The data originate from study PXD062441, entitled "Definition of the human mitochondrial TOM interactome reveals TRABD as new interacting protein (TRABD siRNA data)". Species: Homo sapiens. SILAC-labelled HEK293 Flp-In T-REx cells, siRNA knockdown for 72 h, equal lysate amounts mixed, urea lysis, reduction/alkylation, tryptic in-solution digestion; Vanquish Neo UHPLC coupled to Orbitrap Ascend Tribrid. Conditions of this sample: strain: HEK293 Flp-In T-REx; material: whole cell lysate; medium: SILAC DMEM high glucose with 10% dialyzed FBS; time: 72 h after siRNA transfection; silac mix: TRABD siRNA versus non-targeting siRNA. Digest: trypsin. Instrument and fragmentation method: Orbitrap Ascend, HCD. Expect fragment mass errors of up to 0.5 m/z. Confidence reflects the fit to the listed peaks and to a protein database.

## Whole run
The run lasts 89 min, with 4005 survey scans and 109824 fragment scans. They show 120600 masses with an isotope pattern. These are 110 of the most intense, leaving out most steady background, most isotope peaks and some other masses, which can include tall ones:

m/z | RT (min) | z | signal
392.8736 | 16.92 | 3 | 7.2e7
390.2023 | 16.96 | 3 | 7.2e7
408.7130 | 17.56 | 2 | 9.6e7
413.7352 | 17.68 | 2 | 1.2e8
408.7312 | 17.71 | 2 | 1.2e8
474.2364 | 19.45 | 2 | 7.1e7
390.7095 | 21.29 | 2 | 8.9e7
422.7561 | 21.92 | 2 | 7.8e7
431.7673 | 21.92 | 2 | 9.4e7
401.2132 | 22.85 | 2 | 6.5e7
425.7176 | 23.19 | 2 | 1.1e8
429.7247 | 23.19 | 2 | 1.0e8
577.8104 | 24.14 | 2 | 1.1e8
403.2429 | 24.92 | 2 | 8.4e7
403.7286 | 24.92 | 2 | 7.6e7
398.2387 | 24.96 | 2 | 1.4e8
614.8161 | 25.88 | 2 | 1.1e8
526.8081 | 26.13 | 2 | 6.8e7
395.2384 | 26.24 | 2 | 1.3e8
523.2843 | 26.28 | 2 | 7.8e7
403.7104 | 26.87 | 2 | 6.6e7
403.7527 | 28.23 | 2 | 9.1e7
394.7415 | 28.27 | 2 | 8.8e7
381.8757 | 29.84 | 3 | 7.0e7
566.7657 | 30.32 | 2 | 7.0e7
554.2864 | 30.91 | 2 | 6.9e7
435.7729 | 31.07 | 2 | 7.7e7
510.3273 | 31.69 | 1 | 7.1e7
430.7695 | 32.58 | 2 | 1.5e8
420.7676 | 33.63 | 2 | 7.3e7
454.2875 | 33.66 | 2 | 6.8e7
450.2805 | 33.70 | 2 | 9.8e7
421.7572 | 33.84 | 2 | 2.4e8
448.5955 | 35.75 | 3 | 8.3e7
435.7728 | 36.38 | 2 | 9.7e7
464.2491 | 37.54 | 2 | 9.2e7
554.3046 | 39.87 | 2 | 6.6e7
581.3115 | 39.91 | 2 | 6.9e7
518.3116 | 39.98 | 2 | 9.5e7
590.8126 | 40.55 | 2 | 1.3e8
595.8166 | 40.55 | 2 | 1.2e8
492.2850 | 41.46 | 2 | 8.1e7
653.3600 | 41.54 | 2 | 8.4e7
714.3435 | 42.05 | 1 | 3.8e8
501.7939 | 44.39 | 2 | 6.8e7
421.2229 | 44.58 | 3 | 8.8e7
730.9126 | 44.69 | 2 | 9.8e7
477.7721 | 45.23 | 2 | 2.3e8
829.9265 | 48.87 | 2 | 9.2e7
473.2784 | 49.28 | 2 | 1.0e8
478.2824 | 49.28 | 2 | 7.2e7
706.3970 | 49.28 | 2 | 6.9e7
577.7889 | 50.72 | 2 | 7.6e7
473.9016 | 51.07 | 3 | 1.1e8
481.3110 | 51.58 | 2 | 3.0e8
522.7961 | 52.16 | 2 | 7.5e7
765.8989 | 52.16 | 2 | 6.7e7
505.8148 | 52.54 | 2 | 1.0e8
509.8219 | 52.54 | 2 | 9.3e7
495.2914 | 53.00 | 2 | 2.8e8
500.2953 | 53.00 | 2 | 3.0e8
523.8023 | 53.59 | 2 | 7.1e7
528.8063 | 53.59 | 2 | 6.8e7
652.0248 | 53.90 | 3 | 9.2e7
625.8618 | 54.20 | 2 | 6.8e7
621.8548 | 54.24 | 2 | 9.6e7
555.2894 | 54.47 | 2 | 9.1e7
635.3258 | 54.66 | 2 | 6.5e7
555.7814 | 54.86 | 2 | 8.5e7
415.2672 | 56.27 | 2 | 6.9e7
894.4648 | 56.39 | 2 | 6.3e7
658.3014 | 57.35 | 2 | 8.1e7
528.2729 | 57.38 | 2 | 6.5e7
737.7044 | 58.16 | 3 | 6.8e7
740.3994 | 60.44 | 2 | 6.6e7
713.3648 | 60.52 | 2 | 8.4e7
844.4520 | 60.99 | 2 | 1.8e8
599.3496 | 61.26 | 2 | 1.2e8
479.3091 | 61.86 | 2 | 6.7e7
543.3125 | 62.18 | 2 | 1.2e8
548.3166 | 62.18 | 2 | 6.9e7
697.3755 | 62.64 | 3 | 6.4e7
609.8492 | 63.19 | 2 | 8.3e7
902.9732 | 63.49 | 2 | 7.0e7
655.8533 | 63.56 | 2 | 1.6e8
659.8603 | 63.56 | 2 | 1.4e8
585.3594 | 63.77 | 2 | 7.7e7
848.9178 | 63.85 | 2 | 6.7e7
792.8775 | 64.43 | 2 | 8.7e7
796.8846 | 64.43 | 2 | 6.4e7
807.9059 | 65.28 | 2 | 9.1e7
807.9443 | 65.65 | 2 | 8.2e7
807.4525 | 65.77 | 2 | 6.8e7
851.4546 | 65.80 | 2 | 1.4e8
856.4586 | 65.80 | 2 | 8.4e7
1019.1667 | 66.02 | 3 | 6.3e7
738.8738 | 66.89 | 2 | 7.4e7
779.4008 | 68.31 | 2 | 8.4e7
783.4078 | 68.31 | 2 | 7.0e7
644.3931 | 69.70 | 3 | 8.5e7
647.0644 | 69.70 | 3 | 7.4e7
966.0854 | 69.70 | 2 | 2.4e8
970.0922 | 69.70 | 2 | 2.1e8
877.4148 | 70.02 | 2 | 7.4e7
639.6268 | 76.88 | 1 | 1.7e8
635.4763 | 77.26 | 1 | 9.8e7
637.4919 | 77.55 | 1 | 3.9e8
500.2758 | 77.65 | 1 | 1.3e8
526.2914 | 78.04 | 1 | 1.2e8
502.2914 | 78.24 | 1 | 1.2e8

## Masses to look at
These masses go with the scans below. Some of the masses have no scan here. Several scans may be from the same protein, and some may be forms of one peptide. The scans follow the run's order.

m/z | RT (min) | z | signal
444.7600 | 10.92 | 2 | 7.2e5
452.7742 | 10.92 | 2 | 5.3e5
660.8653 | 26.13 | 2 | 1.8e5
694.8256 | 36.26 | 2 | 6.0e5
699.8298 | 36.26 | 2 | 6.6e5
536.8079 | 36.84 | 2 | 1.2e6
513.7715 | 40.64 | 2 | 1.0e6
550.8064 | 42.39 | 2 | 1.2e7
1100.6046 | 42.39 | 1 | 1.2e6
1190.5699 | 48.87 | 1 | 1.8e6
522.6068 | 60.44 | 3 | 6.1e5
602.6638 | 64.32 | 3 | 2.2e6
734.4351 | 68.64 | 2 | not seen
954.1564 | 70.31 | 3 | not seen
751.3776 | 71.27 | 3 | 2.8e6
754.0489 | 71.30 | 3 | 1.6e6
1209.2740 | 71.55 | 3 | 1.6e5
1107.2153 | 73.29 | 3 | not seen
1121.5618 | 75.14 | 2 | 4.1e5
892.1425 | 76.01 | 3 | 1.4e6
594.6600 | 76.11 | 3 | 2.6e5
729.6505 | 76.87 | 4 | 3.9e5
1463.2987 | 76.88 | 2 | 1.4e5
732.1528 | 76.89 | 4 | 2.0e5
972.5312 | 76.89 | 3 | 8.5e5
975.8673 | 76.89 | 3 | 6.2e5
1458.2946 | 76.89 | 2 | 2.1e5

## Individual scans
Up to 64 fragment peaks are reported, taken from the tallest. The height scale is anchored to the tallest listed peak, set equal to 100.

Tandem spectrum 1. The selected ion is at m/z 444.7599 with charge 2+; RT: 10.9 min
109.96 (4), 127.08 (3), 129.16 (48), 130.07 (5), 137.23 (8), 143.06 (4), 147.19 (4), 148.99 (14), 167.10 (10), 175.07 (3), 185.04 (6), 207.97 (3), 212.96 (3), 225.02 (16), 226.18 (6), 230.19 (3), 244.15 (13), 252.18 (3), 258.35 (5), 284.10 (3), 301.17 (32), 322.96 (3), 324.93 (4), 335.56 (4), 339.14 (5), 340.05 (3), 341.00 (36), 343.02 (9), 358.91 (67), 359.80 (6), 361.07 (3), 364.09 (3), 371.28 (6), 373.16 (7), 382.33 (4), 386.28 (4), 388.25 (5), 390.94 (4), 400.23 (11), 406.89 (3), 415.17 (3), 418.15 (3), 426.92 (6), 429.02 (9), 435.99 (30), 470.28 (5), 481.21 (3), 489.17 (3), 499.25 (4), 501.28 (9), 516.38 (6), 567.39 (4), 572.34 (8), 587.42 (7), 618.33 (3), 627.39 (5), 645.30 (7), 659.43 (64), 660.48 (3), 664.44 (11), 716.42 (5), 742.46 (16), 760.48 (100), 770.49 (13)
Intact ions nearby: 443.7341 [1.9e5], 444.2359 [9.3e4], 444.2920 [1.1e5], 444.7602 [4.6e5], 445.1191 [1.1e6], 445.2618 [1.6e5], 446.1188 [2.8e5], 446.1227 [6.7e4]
First choice: KTSATVGPK
Probability: 99%
Source protein: Histone H2AX (H2AX, P16104)
Fragment matches:
y1-18: 129.16
y1: 147.19
b2: 230.19
y2: 244.15
y3-17: 284.10
y3: 301.17
b4-17: 371.28
b4: 388.25
y4: 400.23
precursor-18(2+): 435.99
b5: 489.17
y5: 501.28
y6: 572.34
b7-18: 627.39
b7: 645.30
y7: 659.43
y7 isotope: 660.48
b8: 742.46
y8: 760.48

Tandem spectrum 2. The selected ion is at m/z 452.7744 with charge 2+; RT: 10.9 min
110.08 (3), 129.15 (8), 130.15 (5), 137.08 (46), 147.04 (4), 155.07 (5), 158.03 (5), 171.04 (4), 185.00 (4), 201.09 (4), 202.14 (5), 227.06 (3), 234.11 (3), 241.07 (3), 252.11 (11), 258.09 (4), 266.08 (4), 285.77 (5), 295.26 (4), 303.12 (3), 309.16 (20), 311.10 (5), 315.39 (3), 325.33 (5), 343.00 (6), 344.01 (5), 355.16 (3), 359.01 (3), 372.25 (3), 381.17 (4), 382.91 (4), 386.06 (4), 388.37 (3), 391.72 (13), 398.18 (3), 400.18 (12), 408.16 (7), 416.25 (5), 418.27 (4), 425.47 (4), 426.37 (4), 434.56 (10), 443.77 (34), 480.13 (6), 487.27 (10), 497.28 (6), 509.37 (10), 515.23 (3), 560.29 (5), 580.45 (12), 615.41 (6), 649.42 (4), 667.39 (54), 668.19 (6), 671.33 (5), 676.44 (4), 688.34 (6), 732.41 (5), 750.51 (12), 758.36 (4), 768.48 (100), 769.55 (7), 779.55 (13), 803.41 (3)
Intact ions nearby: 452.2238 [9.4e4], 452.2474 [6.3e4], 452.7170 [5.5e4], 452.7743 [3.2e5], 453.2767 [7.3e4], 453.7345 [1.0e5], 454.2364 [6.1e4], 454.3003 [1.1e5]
First choice: K(+8.01)TSATVGPK(+8.01)
Probability: 99%
Source protein: Histone H2AX (H2AX, P16104)
Fragment matches:
y1-18: 137.08
y1: 155.07
y2: 252.11
y3: 309.16
precursor-18(2+): 443.77
b5: 497.28
y5: 509.37
y6: 580.45
y7-18: 649.42
y7: 667.39
y7 isotope: 668.19
b8-18: 732.41
b8: 750.51
y8: 768.48
y8 isotope: 769.55

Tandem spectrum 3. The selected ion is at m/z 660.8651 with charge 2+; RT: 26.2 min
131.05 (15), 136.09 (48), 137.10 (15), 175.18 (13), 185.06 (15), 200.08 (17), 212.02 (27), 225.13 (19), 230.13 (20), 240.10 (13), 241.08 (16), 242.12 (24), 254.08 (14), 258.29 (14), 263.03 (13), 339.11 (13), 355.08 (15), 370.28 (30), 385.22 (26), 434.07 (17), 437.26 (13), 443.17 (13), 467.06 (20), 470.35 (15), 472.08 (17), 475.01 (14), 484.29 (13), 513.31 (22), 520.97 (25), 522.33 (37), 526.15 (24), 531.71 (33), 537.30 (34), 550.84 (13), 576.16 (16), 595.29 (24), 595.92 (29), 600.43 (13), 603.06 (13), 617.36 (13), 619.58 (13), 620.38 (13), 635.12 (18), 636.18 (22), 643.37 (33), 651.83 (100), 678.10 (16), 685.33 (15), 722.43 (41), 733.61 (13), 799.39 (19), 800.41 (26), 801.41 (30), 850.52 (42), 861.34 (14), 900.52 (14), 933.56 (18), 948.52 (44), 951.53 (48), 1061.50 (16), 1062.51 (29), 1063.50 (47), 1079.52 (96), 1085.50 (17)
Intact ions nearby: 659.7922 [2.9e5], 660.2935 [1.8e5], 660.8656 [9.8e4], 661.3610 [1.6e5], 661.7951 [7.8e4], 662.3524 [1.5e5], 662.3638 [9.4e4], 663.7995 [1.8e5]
First choice: LQQTQSLHSLR(+10.01)
Probability: 99%
Source protein: DNA fragmentation factor subunit alpha (DFFA, O00273)
Fragment matches:
y1: 185.06
b2-17: 225.13
b2: 242.12
b3: 370.28
y3: 385.22
y4: 522.33
y5-18: 617.36
precursor-18(2+): 651.83
y6: 722.43
b7: 799.39
y7: 850.52
y8-18: 933.56
y8: 951.53
y9: 1079.52

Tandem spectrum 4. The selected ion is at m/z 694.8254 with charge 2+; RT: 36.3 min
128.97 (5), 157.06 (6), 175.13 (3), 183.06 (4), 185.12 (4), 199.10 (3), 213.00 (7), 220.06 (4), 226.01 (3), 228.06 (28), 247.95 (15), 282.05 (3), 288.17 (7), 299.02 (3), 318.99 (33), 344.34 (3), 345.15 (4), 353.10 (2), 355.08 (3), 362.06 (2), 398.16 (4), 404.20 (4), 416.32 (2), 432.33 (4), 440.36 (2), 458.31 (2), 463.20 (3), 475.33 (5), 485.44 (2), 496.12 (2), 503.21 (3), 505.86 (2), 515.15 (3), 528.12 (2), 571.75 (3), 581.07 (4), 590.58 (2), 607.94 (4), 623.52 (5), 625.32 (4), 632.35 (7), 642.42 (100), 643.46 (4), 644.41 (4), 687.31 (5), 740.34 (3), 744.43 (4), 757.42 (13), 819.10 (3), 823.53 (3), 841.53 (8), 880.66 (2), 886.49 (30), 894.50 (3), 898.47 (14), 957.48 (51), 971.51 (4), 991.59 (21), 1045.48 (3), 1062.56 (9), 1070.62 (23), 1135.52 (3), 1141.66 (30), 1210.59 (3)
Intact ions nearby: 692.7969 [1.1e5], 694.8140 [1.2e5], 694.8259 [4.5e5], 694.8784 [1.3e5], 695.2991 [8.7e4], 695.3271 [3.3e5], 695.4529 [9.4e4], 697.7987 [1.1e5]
First choice: SC(+57.02)ALAEDPQELR
Probability: 99%
Source protein: Cell division cycle and apoptosis regulator protein 1 (CCAR1, Q8IX12)
Fragment matches:
y1: 175.13
a2: 220.06
b2: 247.95
y2: 288.17
b3: 318.99
a4: 404.20
b4: 432.33
a5: 475.33
b5: 503.21
y5-17: 625.32
b6: 632.35
y5: 642.42
y5 isotope: 643.46
y6-17: 740.34
y6: 757.42
y7: 886.49
y8: 957.48
y9: 1070.62
y10: 1141.66

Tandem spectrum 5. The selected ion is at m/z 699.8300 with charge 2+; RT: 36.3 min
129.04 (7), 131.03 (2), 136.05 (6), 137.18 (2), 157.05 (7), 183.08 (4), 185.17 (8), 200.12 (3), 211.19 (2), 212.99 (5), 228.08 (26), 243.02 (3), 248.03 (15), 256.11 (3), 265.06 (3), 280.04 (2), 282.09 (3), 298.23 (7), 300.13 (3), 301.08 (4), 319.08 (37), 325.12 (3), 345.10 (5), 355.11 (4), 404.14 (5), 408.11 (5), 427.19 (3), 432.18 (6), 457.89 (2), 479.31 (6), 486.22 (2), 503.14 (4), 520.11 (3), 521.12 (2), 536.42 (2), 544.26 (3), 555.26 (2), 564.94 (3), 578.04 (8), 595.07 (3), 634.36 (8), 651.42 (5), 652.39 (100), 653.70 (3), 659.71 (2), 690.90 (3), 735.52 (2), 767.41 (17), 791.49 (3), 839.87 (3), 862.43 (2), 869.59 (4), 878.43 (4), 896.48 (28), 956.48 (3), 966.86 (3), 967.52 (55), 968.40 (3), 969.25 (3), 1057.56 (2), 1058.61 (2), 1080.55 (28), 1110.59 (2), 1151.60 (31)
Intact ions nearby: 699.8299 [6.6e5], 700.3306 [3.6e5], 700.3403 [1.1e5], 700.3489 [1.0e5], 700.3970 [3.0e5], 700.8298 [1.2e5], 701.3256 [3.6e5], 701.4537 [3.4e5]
Against scan 4, the neutral mass is about 10.01 Da heavier. The peaks in common include scan 4's b2, b3 and b4. Moved by the same mass: scan 4's y1 to 185.17, y2 to 298.23, y5 to 652.39, y6 to 767.41, y7 to 896.48.
First choice: SC(+57.02)ALAEDPQELR(+10.01)
Probability: 99%
Source protein: Cell division cycle and apoptosis regulator protein 1 (CCAR1, Q8IX12)
Fragment matches:
y1: 185.17
b2: 248.03
y2: 298.23
b3-18: 301.08
b3: 319.08
a4: 404.14
y3: 427.19
b4: 432.18
y4: 555.26
y5-18: 634.36
y5: 652.39
precursor-18(2+): 690.90
y6: 767.41
y7-18: 878.43
y7: 896.48
y8: 967.52
y8 isotope: 968.40
y9: 1080.55
y10: 1151.60

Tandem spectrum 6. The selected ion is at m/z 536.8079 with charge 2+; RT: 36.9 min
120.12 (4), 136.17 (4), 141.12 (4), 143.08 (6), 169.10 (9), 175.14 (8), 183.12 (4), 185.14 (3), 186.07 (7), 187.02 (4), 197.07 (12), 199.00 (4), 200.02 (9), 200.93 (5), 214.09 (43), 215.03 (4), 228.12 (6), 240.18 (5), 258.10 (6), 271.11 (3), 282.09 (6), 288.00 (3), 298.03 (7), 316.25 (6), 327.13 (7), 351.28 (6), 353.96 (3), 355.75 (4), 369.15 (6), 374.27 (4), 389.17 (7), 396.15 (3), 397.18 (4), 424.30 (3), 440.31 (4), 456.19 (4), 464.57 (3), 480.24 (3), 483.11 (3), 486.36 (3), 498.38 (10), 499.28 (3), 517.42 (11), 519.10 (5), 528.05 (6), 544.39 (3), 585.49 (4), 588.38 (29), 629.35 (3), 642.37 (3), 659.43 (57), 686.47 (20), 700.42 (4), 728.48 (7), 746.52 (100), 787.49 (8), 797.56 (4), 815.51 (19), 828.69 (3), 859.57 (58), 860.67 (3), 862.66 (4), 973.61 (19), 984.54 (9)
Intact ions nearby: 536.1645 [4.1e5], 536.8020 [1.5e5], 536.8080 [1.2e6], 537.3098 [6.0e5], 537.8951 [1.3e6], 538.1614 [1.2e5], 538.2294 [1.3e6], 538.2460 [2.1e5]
First choice: VNLSAAQTLR
Probability: 99%
Source protein: Programmed cell death protein 10 (PDCD10, Q9BUL8)
Fragment matches:
y1: 175.14
a2: 186.07
b2-17: 197.07
b2: 214.09
y2-17: 271.11
b3: 327.13
y3: 389.17
b4-18: 396.15
b4-17: 397.18
y4: 517.42
y5: 588.38
y6-17: 642.37
y6: 659.43
y7-18: 728.48
y7: 746.52
y8: 859.57
y8 isotope: 860.67
y9: 973.61

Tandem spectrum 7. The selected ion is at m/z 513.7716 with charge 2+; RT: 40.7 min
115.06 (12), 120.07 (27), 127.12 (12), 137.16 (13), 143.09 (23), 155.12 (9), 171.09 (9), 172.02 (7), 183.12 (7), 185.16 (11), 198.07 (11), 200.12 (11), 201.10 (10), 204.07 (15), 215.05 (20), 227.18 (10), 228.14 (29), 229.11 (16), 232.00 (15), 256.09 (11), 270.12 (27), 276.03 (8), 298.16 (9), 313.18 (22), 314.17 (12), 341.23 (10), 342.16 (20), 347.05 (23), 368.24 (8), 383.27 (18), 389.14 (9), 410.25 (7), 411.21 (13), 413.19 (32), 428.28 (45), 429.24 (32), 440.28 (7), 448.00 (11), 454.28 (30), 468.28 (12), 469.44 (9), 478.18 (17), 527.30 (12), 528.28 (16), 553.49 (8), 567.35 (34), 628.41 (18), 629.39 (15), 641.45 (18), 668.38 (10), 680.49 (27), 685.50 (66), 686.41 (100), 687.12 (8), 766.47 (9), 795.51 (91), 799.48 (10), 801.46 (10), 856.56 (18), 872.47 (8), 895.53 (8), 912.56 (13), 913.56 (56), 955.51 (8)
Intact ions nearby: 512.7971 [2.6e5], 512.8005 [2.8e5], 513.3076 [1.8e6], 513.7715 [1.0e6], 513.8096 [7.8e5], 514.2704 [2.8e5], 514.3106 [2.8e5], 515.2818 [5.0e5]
First choice: AC(+57.02)DILAIDK(+8.01)
Probability: 99%
Source protein: DNA fragmentation factor subunit alpha (DFFA, O00273)
Fragment matches:
y1-18: 137.16
y1: 155.12
a2: 204.07
b2: 232.00
y2: 270.12
b3: 347.05
y3: 383.27
y4: 454.28
y5: 567.35
y6: 680.49
y7: 795.51
b8: 872.47
y8: 955.51

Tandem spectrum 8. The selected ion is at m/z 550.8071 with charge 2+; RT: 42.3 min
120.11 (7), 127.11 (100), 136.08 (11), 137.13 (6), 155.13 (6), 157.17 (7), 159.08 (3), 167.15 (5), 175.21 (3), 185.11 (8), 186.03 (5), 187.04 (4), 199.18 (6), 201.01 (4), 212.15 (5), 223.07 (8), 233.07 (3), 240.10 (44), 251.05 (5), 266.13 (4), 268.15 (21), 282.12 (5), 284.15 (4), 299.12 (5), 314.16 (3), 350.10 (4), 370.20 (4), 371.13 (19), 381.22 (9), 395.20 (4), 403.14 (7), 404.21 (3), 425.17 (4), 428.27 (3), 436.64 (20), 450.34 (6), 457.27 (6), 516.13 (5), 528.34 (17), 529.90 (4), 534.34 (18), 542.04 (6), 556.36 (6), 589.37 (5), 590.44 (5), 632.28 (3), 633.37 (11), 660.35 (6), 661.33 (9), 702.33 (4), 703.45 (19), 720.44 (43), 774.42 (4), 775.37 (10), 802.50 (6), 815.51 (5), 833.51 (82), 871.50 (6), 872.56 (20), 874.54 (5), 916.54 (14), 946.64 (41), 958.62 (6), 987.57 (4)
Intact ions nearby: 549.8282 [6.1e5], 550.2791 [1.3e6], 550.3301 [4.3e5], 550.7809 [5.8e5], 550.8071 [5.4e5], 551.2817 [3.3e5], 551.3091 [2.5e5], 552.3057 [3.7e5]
First choice: AINVFVSANR(+10.01)
Probability: 90%
Source protein: Programmed cell death protein 10 (PDCD10, Q9BUL8)
Fragment matches:
imm(F): 120.11
a2: 157.17
y3: 370.20
b4-17: 381.22
y4: 457.27
b5-17: 528.34
y5: 556.36
y6: 703.45
y8 or b9: 916.54

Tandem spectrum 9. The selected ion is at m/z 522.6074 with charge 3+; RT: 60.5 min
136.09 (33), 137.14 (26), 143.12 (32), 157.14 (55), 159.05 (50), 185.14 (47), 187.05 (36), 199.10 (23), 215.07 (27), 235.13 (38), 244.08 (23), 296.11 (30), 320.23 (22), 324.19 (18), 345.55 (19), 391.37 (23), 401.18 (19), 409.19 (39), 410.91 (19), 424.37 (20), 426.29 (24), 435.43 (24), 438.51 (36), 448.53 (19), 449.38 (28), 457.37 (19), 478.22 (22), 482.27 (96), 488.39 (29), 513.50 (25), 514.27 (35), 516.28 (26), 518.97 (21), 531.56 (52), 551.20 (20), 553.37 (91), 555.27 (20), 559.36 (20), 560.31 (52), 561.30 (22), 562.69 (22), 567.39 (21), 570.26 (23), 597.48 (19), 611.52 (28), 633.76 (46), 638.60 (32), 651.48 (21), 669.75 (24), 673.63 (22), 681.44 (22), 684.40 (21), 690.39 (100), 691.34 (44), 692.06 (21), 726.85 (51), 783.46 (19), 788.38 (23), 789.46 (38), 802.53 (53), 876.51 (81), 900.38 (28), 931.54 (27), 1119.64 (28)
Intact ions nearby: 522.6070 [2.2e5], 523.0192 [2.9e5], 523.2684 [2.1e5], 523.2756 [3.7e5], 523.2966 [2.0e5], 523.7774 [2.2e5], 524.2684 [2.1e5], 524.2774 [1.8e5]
First choice: IADFGWSVHAPSLR(+10.01)
Probability: 99%
Source protein: Aurora kinase B (AURKB, Q96GD4)
Fragment matches:
a2: 157.14
imm(W): 159.05
y1 or b2: 185.14
y8(2+) or b8(2+): 438.51
y4: 482.27
y9(2+): 531.56
y5: 553.37
y10(2+): 560.31
y11(2+): 633.76
y6: 690.39
y13(2+): 726.85
y7: 789.46
y8: 876.51
y10: 1119.64

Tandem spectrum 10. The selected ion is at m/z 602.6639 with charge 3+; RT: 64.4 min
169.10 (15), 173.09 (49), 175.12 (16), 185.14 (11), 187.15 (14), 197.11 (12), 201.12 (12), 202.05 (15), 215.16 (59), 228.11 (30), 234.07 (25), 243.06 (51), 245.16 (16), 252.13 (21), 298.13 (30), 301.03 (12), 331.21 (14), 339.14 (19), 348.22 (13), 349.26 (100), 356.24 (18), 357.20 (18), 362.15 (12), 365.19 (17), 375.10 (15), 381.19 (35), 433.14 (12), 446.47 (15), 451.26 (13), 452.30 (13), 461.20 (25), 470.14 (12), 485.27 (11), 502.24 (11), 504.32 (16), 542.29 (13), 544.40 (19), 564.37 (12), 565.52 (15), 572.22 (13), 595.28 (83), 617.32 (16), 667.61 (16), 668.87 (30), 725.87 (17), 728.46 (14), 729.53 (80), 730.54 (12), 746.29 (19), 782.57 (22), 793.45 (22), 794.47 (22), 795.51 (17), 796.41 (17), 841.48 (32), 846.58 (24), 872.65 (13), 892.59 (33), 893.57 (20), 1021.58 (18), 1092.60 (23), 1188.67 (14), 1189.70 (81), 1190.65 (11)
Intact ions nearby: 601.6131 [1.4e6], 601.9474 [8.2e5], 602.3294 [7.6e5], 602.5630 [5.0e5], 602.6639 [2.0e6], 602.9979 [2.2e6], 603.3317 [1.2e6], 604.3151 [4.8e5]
First choice: IEINFPAEYPFK(+8.01)PPK(+8.01)
Probability: 99%
Source protein: Ubiquitin-conjugating enzyme E2 L3 (UBE2L3, P68036)
Fragment matches:
y3(2+): 175.12
a2: 215.16
b2: 243.06
y2: 252.13
y7(3+): 298.13
y3-18: 331.21
y3: 349.26
b3: 356.24
y9(3+) or y6(2+): 365.19
b4: 470.14
y4: 485.27
y10(2+): 595.28
b5: 617.32
y11(2+): 668.87
y12(2+): 725.87
y6: 729.53
y6 isotope: 730.54
y13(2+): 782.57
y7: 892.59
y7 isotope: 893.57
y8: 1021.58
y9: 1092.60
y10: 1189.70
y10 isotope: 1190.65

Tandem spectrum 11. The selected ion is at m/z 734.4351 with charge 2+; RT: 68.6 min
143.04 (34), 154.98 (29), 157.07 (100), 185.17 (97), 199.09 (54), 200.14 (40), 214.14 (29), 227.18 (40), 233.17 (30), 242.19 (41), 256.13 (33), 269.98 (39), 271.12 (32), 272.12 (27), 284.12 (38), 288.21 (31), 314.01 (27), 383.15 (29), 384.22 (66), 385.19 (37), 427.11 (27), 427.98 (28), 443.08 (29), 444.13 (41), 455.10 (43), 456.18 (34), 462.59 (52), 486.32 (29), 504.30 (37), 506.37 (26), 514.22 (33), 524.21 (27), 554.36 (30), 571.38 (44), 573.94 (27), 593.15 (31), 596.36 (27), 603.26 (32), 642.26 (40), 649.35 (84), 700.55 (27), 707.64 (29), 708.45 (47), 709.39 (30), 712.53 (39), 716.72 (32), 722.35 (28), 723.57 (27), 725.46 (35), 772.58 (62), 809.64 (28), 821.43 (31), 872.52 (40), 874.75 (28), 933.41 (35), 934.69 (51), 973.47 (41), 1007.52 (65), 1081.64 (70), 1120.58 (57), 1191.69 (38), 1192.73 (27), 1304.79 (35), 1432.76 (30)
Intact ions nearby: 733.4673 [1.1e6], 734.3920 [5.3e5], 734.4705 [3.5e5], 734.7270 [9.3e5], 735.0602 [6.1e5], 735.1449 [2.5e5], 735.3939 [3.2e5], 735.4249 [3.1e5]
First choice: QLLQLYLQALEK(+8.01)
Probability: 40%
Source protein: DNA fragmentation factor subunit alpha (DFFA, O00273), if the peptide is right
Fragment matches:
y1: 154.98
a2: 214.14
b2: 242.19
y2: 284.12
y7-18(2+): 427.98
y5 or b5: 596.36
precursor-18(2+): 725.46
y7: 872.52

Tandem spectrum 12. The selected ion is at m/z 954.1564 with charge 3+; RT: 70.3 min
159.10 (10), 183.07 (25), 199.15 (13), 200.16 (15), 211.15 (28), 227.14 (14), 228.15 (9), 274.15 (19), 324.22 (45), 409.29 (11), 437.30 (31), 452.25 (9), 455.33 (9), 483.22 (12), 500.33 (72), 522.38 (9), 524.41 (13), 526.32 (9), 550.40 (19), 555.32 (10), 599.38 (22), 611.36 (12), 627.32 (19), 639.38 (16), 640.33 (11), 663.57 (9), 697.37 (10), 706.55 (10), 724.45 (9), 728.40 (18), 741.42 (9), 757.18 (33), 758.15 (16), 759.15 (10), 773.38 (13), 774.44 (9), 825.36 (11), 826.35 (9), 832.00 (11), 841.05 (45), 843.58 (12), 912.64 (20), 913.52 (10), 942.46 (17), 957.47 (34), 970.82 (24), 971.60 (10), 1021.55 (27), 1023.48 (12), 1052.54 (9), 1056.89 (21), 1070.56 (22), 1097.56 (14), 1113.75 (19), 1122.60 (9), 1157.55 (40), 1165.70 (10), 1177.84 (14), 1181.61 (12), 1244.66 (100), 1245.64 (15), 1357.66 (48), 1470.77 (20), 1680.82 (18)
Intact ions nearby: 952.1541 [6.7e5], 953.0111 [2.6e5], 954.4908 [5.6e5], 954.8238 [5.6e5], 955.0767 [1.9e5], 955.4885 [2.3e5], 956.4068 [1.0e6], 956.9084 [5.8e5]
First choice: NIQVDEANLLTWQGLIVPDNPPYDK(+8.01)
Probability: 70%
Source protein: Ubiquitin-conjugating enzyme E2 L3 (UBE2L3, P68036), if the peptide is right
Fragment matches:
imm(W): 159.10
a2: 200.16
b2-17: 211.15
b4-18: 437.30
b4: 455.33
y5: 627.32
y6: 741.42
y14(2+): 825.36
y9: 1052.54
b21-18(2+): 1157.55
y10: 1165.70

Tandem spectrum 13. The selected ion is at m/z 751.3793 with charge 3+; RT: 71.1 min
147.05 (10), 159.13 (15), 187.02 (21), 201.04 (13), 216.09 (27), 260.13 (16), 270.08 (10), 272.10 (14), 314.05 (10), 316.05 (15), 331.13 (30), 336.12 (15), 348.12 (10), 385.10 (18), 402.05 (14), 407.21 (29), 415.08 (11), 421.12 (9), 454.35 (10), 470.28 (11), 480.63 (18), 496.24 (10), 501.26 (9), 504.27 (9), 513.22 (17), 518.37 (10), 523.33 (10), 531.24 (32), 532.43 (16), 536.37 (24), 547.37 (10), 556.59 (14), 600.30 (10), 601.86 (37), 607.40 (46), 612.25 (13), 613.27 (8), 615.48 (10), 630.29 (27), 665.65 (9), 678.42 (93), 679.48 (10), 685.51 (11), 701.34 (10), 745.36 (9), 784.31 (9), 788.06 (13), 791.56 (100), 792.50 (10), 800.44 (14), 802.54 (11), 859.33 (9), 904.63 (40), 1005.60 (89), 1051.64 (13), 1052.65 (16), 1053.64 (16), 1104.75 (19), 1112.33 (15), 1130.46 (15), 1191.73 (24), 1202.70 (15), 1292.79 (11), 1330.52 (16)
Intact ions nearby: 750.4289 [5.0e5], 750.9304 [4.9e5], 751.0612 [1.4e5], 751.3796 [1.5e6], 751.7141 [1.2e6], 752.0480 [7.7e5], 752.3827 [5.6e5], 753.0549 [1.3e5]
First choice: SQDAEVGDGTTSVTLLAAEFLK
Probability: 99%
Source protein: T-complex protein 1 subunit eta (CCT7, Q99832)
Fragment matches:
y1: 147.05
b2: 216.09
y2: 260.13
b3: 331.13
y3: 407.21
b5-18: 513.22
y4-18: 518.37
b5 or b11(2+): 531.24
y4: 536.37
y5: 607.40
b6-18: 612.25
b13-18(2+): 615.48
b6: 630.29
y6: 678.42
y6 isotope: 679.48
b8-18: 784.31
b16(2+): 788.06
y7: 791.56
y7 isotope: 792.50
b9: 859.33
y8: 904.63
y9: 1005.60
y10: 1104.75
b12-18: 1130.46
y11: 1191.73
y12: 1292.79

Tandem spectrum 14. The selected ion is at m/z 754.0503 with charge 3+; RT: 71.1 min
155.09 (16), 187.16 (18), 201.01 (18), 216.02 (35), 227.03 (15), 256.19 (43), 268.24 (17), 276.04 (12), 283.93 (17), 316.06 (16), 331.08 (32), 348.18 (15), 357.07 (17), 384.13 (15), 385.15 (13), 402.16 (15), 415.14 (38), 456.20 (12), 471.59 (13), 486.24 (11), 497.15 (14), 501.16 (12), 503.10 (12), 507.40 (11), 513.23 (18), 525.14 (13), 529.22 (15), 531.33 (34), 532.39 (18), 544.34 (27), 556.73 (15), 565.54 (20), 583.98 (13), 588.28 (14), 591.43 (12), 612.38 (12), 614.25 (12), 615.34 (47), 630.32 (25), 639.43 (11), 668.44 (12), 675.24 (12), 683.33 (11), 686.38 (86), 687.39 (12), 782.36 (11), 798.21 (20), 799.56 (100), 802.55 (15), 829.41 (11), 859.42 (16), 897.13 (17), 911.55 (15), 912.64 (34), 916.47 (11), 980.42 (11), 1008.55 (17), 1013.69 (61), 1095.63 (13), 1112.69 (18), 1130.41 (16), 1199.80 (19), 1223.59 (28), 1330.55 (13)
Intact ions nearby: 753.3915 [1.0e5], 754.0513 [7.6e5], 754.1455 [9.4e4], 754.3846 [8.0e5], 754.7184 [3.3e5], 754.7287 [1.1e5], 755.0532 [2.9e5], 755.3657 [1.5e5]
Against scan 13, the neutral mass is about 8.01 Da heavier. The peaks in common include scan 13's b2, b3, b6 and b9. Moved by the same mass: scan 13's y1 to 155.09, y2 to 268.24, y3 to 415.14, y4 to 544.34, y5 to 615.34.
First choice: SQDAEVGDGTTSVTLLAAEFLK(+8.01)
Probability: 99%
Source protein: T-complex protein 1 subunit eta (CCT7, Q99832)
Fragment matches:
y1: 155.09
b2: 216.02
y2: 268.24
b3: 331.08
b4-18: 384.13
b4: 402.16
y3: 415.14
y9(2+): 507.40
b5-18: 513.23
b5 or b11(2+): 531.33
y4: 544.34
b6-18: 612.38
y5: 615.34
b6: 630.32
y6-18: 668.44
b14(2+): 675.24
y6: 686.38
y7: 799.56
b9: 859.42
y8: 912.64
y9: 1013.69
y10-17: 1095.63
y10: 1112.69
y11: 1199.80

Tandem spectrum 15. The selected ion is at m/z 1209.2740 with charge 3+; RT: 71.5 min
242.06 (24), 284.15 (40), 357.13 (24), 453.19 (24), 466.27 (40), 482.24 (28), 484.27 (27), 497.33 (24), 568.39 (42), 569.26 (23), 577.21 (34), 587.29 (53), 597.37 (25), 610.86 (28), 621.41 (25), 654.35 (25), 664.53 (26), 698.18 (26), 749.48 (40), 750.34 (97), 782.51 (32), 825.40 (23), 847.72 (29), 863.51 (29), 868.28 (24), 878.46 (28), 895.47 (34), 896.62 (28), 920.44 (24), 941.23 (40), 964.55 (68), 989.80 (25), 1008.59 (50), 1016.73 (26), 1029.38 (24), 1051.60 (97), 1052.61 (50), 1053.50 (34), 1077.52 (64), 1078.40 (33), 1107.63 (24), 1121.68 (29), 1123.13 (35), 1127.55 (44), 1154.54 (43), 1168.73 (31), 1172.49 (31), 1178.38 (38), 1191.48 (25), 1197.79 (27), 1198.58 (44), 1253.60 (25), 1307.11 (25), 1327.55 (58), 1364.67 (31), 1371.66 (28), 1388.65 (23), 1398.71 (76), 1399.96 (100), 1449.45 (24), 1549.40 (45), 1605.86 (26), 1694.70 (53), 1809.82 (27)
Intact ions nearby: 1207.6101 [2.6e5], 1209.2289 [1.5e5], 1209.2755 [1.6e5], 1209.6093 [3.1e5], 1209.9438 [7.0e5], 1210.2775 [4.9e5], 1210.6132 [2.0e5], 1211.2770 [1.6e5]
First choice: QILLGIQELLNEPNIQDPAQAEAYTIYC(+57.02)QNR(+10.01)
Probability: 99%
Source protein: SUMO-conjugating enzyme UBC9 (UBE2I, P63279)
Fragment matches:
b2: 242.06
a5: 497.33
y4: 587.29
b6-17: 621.41
y10(2+): 664.53
b7-17: 749.48
y5: 750.34
y6: 863.51
b8-17: 878.46
b8: 895.47
y7: 964.55
b9: 1008.59
b10: 1121.68
y8: 1127.55
y9: 1198.58
y10: 1327.55
b12: 1364.67
y11: 1398.71
y14: 1694.70
y15: 1809.82

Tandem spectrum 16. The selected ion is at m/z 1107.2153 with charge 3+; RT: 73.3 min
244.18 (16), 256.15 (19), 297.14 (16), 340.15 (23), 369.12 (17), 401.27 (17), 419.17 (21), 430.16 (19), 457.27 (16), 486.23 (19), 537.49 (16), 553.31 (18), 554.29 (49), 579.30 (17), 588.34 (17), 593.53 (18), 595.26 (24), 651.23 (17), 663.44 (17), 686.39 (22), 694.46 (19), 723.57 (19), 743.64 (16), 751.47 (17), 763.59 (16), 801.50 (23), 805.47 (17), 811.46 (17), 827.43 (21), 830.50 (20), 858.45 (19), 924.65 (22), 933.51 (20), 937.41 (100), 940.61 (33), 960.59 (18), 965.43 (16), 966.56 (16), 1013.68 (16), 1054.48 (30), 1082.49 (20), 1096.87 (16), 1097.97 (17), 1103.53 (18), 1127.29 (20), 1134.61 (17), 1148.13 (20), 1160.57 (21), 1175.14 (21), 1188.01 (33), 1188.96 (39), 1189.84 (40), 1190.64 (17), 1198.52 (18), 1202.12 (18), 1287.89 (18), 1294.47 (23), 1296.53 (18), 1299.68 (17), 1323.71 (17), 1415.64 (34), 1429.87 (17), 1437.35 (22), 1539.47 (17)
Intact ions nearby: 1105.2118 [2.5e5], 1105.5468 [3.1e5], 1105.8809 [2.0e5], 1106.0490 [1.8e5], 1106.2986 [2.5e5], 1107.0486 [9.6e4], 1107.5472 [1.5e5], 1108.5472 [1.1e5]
First choice: SLTPVTLVLAEDGTIVDDDDYFLC(+57.02)LPSNTK(+8.01)
Probability: 90%
Source protein: DNA fragmentation factor subunit alpha (DFFA, O00273)
Fragment matches:
y2: 256.15
y4: 457.27
y5: 554.29
b7-18: 694.46
b16(2+): 805.47
b8: 811.46
y7: 827.43
b9: 924.65
y8: 940.61
y21(2+): 1198.52

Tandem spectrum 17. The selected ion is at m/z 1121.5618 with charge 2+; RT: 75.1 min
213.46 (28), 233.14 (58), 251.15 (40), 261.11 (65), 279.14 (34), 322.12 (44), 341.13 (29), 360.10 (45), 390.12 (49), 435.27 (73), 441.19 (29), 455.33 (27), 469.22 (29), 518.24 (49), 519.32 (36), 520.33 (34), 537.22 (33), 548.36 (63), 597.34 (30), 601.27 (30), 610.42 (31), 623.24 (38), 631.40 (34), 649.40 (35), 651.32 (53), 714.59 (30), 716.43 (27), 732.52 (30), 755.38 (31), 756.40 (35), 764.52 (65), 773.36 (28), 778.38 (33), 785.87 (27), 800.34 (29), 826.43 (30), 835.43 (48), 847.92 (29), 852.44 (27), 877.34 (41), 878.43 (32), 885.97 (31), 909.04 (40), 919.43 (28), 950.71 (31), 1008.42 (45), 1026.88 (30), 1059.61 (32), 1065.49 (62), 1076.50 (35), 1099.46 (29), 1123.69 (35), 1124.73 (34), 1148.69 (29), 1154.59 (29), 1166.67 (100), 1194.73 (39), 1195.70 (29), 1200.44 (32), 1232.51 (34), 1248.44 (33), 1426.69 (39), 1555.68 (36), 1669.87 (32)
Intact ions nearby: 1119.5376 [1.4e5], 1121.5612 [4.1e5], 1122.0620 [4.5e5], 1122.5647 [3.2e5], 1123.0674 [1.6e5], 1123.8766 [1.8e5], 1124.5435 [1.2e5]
First choice: IHALITGPFDTPYEGGFFLF
Probability: 99%
Source protein: Ubiquitin-conjugating enzyme E2 Z (UBE2Z, Q9H832)
Fragment matches:
b2-18: 233.14
b2: 251.15
y2-18: 261.11
y2: 279.14
b3: 322.12
b4: 435.27
b5: 548.36
b6-18: 631.40
b6: 649.40
b14(2+): 778.38
b16(2+): 835.43
b17(2+): 909.04
b10 or y19(2+): 1065.49
y9: 1076.50
b11-18: 1148.69
b11: 1166.67
b13: 1426.69
b14: 1555.68
b16: 1669.87

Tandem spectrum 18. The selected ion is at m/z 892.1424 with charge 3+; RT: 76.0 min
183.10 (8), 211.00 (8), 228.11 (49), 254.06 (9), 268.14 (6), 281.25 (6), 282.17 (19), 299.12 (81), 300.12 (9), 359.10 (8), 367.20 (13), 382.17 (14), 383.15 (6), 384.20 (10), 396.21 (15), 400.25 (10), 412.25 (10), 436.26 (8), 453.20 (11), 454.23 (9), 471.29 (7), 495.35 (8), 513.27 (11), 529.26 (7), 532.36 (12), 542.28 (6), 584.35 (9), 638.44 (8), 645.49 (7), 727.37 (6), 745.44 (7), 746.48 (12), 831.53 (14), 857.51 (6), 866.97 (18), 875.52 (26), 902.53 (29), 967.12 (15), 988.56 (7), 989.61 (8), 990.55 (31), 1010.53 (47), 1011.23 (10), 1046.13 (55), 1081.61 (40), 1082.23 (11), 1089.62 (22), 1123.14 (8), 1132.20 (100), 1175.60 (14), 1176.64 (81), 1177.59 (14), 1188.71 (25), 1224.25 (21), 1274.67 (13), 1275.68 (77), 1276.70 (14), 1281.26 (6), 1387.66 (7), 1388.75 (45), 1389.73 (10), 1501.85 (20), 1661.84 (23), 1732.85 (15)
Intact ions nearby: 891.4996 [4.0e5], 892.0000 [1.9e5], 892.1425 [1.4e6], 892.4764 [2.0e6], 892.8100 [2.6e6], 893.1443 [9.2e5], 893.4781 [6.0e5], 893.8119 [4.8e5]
First choice: INALTAASEAAC(+57.02)LIVSVDETIK(+8.01)NPR(+10.01)
Probability: 99%
Source protein: T-complex protein 1 subunit eta (CCT7, Q99832)
Fragment matches:
b2-17: 211.00
b2: 228.11
b3-18: 281.25
y2: 282.17
b3: 299.12
a4: 384.20
y3: 396.21
b4: 412.25
b9(2+): 436.26
b5: 513.27
y4: 532.36
b6: 584.35
y11(2+): 638.44
y5: 645.49
y6: 746.48
y14(2+): 831.53
y7-18: 857.51
y15(2+): 866.97
y7: 875.52
y16(2+): 902.53
y17(2+): 967.12
y8: 990.55
y18(2+): 1010.53
y19(2+): 1046.13
y20(2+): 1081.61
y9: 1089.62
y21-18(2+): 1123.14
y21(2+): 1132.20
y10: 1176.64
y10 isotope: 1177.59
y23(2+): 1224.25
y11: 1275.68
y11 isotope: 1276.70
y24(2+): 1281.26
y12: 1388.75
y12 isotope: 1389.73
y13: 1501.85
y14: 1661.84
y15: 1732.85

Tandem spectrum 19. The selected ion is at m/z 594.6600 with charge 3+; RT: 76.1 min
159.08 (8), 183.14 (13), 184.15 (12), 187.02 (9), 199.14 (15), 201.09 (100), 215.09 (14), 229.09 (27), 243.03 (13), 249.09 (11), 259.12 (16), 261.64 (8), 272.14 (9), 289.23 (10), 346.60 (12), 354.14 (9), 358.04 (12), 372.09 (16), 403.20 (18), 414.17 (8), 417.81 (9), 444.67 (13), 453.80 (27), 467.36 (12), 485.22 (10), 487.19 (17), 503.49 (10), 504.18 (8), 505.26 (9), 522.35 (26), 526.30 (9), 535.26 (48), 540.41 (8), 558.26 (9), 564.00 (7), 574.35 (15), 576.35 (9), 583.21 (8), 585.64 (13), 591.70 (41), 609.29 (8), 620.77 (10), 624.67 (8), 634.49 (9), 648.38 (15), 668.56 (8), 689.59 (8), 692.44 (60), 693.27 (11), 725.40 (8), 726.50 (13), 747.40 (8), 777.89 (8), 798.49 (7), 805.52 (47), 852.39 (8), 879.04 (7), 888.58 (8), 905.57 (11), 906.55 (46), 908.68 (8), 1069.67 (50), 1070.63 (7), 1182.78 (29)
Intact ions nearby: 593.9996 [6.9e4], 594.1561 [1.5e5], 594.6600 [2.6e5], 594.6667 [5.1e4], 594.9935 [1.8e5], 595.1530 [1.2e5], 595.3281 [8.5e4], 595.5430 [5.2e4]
First choice: DLEEILYTLGLHLSR(+10.01)
Probability: 99%
Source protein: Cell division cycle and apoptosis regulator protein 1 (CCAR1, Q8IX12)
Fragment matches:
a2: 201.09
b2: 229.09
y4(2+): 261.64
y2: 272.14
b3: 358.04
y7(2+): 403.20
y8(2+): 453.80
b4: 487.19
y4-17: 505.26
y4: 522.35
y9-18(2+): 526.30
y9(2+): 535.26
b10(2+): 574.35
y10(2+): 591.70
y11(2+): 648.38
y6: 692.44
y6 isotope: 693.27
y13(2+): 777.89
y7: 805.52
y8-18: 888.58
y8: 906.55
y9: 1069.67
y9 isotope: 1070.63
y10: 1182.78

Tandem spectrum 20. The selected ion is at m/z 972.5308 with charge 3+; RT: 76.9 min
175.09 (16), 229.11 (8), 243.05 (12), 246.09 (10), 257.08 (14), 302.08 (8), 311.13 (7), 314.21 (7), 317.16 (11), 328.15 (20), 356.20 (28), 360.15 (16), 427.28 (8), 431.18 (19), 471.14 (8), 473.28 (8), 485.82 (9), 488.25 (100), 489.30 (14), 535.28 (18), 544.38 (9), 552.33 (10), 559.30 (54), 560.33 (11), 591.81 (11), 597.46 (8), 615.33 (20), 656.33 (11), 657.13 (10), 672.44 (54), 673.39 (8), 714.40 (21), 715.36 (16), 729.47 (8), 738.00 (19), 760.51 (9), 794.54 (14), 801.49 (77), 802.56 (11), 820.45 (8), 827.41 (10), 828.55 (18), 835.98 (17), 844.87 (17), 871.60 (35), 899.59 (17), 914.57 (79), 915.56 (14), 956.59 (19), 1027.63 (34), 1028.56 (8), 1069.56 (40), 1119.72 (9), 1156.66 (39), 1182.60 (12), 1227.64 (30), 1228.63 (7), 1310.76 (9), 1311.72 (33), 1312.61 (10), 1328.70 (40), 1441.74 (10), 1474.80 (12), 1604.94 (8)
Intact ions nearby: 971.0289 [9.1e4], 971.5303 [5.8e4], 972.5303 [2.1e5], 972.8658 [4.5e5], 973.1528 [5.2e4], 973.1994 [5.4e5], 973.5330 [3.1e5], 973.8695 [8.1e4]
First choice: VGAGAPVYLAAVLEYLTAEILELAGNAAR
Probability: 99%
Source protein: Histone H2AX (H2AX, P16104) (or a close relative)
Fragment matches:
y1: 175.09
y2-17: 229.11
y2: 246.09
y3: 317.16
b5: 356.20
y4: 431.18
y5-17: 471.14
b11(2+): 485.82
y5: 488.25
y5 isotope: 489.30
b12(2+) or b7-17: 535.28
b7: 552.33
y6: 559.30
y6 isotope: 560.33
b13(2+): 591.81
b14(2+): 656.33
y7: 672.44
y7 isotope: 673.39
b15(2+): 738.00
y8: 801.49
y8 isotope: 802.56
b9: 828.55
b17-18(2+): 835.98
b17(2+): 844.87
b18-18(2+): 871.60
b10: 899.59
y9: 914.57
y9 isotope: 915.56
y10: 1027.63
y10 isotope: 1028.56
b12: 1069.56
y11: 1156.66
b13 or y22(2+): 1182.60
y12: 1227.64
y12 isotope: 1228.63
y13-18: 1310.76
b14: 1311.72
b14 isotope: 1312.61
y13: 1328.70
y14: 1441.74
b15: 1474.80
y15: 1604.94

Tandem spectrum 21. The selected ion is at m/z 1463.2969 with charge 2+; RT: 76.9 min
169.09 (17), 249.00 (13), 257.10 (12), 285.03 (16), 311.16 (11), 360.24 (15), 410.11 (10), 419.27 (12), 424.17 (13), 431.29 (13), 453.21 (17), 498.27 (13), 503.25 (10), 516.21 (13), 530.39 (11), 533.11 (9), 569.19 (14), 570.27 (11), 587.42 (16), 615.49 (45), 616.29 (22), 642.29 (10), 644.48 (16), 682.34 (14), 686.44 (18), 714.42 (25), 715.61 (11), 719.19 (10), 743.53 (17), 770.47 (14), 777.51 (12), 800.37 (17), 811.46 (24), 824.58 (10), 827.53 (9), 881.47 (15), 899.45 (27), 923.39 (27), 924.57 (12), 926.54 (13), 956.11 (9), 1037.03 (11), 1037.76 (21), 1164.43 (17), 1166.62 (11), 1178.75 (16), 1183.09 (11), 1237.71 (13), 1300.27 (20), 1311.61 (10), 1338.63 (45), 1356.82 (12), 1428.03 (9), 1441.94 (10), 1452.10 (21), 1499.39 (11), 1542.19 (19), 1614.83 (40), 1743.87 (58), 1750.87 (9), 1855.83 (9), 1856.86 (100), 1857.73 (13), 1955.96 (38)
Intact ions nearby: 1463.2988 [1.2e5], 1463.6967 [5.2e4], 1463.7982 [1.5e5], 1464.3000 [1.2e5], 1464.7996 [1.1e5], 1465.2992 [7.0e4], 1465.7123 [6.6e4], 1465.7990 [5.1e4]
Relative to scan 20, the neutral mass is about 10.01 Da heavier. Recurring here: scan 20's b10 and b14. Shifted by that mass: scan 20's y5 to 498.27, y6 to 569.19, y7 to 682.34, y8 to 811.46, y10 to 1037.76.
First choice: VGAGAPVYLAAVLEYLTAEILELAGNAAR(+10.01)
Probability: 99%
Source protein: Histone H2AX (H2AX, P16104) (or a close relative)
Fragment matches:
a4: 257.10
b4: 285.03
y4-17: 424.17
b6: 453.21
y5: 498.27
y6: 569.19
y7: 682.34
a9: 800.37
y8: 811.46
b10-18: 881.47
b10: 899.45
y10: 1037.76
y11: 1166.62
y12: 1237.71
b14: 1311.61
y13: 1338.63
y15: 1614.83
y16: 1743.87
y17: 1856.86
y17 isotope: 1857.73
y18: 1955.96

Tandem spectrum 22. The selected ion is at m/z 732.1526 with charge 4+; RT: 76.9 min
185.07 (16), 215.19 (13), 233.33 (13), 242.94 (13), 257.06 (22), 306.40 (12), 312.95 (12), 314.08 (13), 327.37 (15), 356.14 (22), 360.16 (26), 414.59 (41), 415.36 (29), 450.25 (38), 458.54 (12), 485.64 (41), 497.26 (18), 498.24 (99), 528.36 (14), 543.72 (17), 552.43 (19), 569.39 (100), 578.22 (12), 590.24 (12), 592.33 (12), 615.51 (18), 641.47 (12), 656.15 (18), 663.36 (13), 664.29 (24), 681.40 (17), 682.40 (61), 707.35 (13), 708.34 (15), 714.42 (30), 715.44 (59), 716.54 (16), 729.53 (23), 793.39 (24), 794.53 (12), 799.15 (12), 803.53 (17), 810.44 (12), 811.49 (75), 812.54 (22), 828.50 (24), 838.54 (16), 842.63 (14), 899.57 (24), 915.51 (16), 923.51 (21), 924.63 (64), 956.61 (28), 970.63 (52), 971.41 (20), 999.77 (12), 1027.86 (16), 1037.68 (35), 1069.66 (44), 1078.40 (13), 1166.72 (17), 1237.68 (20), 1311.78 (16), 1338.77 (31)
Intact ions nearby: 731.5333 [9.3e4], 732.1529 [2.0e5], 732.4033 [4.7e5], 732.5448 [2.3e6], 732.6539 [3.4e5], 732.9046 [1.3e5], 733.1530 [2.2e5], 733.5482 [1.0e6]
The same neutral mass as scan 21, in a different charge state and at about the same time. Recurring here: that scan's y5, y6, y7, y8, y10, y11, y12 and y13.
First choice: VGAGAPVYLAAVLEYLTAEILELAGNAAR(+10.01)
Probability: 99%
Source protein: Histone H2AX (H2AX, P16104) (or a close relative)
Fragment matches:
y1: 185.07
y3: 327.37
b5: 356.14
y5: 498.24
b7: 552.43
y6: 569.39
y7: 682.40
b8: 715.44
b8 isotope: 716.54
y15-18(2+): 799.15
y8: 811.49
y8 isotope: 812.54
b9: 828.50
b10: 899.57
y9: 924.63
b11: 970.63
y10: 1037.68
b12: 1069.66
y11: 1166.72
y12: 1237.68
b14: 1311.78
y13: 1338.77

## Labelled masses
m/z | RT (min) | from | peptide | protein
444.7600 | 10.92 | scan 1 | KTSATVGPK | H2AX
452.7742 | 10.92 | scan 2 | K(+8.01)TSATVGPK(+8.01) | H2AX
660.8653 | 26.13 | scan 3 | LQQTQSLHSLR(+10.01) | DFFA
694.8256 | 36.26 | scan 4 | SC(+57.02)ALAEDPQELR | CCAR1
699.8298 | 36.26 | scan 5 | SC(+57.02)ALAEDPQELR(+10.01) | CCAR1
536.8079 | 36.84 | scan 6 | VNLSAAQTLR | PDCD10
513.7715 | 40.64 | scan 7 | AC(+57.02)DILAIDK(+8.01) | DFFA
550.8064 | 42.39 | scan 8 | AINVFVSANR(+10.01) | PDCD10
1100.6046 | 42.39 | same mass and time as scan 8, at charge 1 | AINVFVSANR(+10.01) | PDCD10
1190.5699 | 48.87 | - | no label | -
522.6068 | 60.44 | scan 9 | IADFGWSVHAPSLR(+10.01) | AURKB
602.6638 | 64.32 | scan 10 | IEINFPAEYPFK(+8.01)PPK(+8.01) | UBE2L3
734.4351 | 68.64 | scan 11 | QLLQLYLQALEK(+8.01) (only a guess) | DFFA, if the peptide is right
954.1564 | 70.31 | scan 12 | NIQVDEANLLTWQGLIVPDNPPYDK(+8.01) (uncertain) | UBE2L3, if the peptide is right
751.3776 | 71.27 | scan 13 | SQDAEVGDGTTSVTLLAAEFLK | CCT7
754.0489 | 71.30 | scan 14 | SQDAEVGDGTTSVTLLAAEFLK(+8.01) | CCT7
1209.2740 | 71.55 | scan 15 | QILLGIQELLNEPNIQDPAQAEAYTIYC(+57.02)QNR(+10.01) | UBE2I
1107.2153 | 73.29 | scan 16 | SLTPVTLVLAEDGTIVDDDDYFLC(+57.02)LPSNTK(+8.01) | DFFA
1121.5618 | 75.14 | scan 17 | IHALITGPFDTPYEGGFFLF | UBE2Z
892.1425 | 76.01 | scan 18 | INALTAASEAAC(+57.02)LIVSVDETIK(+8.01)NPR(+10.01) | CCT7
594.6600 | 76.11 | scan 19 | DLEEILYTLGLHLSR(+10.01) | CCAR1
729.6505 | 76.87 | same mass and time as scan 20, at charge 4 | VGAGAPVYLAAVLEYLTAEILELAGNAAR | H2AX (or a close relative)
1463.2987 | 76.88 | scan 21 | VGAGAPVYLAAVLEYLTAEILELAGNAAR(+10.01) | H2AX (or a close relative)
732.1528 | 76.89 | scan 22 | VGAGAPVYLAAVLEYLTAEILELAGNAAR(+10.01) | H2AX (or a close relative)
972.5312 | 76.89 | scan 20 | VGAGAPVYLAAVLEYLTAEILELAGNAAR | H2AX (or a close relative)
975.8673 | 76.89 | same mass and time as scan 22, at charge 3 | VGAGAPVYLAAVLEYLTAEILELAGNAAR(+10.01) | H2AX (or a close relative)
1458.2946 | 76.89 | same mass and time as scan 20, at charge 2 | VGAGAPVYLAAVLEYLTAEILELAGNAAR | H2AX (or a close relative)

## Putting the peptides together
- Scans 1, 2, 20, 21 and 22: 2 peptides of Histone H2AX (H2AX, P16104). These scans cover residues 44-72 and 120-128 of its 143 residues. 1 of the peptides could also come from a close relative.
- Scans 3, 7 and 16: 3 peptides of DNA fragmentation factor subunit alpha (DFFA, O00273). These scans cover residues 46-84 and 297-307 of its 331 residues. Scan 11 may belong here too.
- Scans 4, 5 and 19: 2 peptides of Cell division cycle and apoptosis regulator protein 1 (CCAR1, Q8IX12). These scans cover residues 464-475 and 944-958 of its 1150 residues.
- Scans 6 and 8: 2 peptides of Programmed cell death protein 10 (PDCD10, Q9BUL8). These scans cover residues 36-45 and 187-196 of its 212 residues.
- Scans 13, 14 and 18: 2 peptides of T-complex protein 1 subunit eta (CCT7, Q99832). These scans cover residues 85-106 and 500-524 of its 543 residues.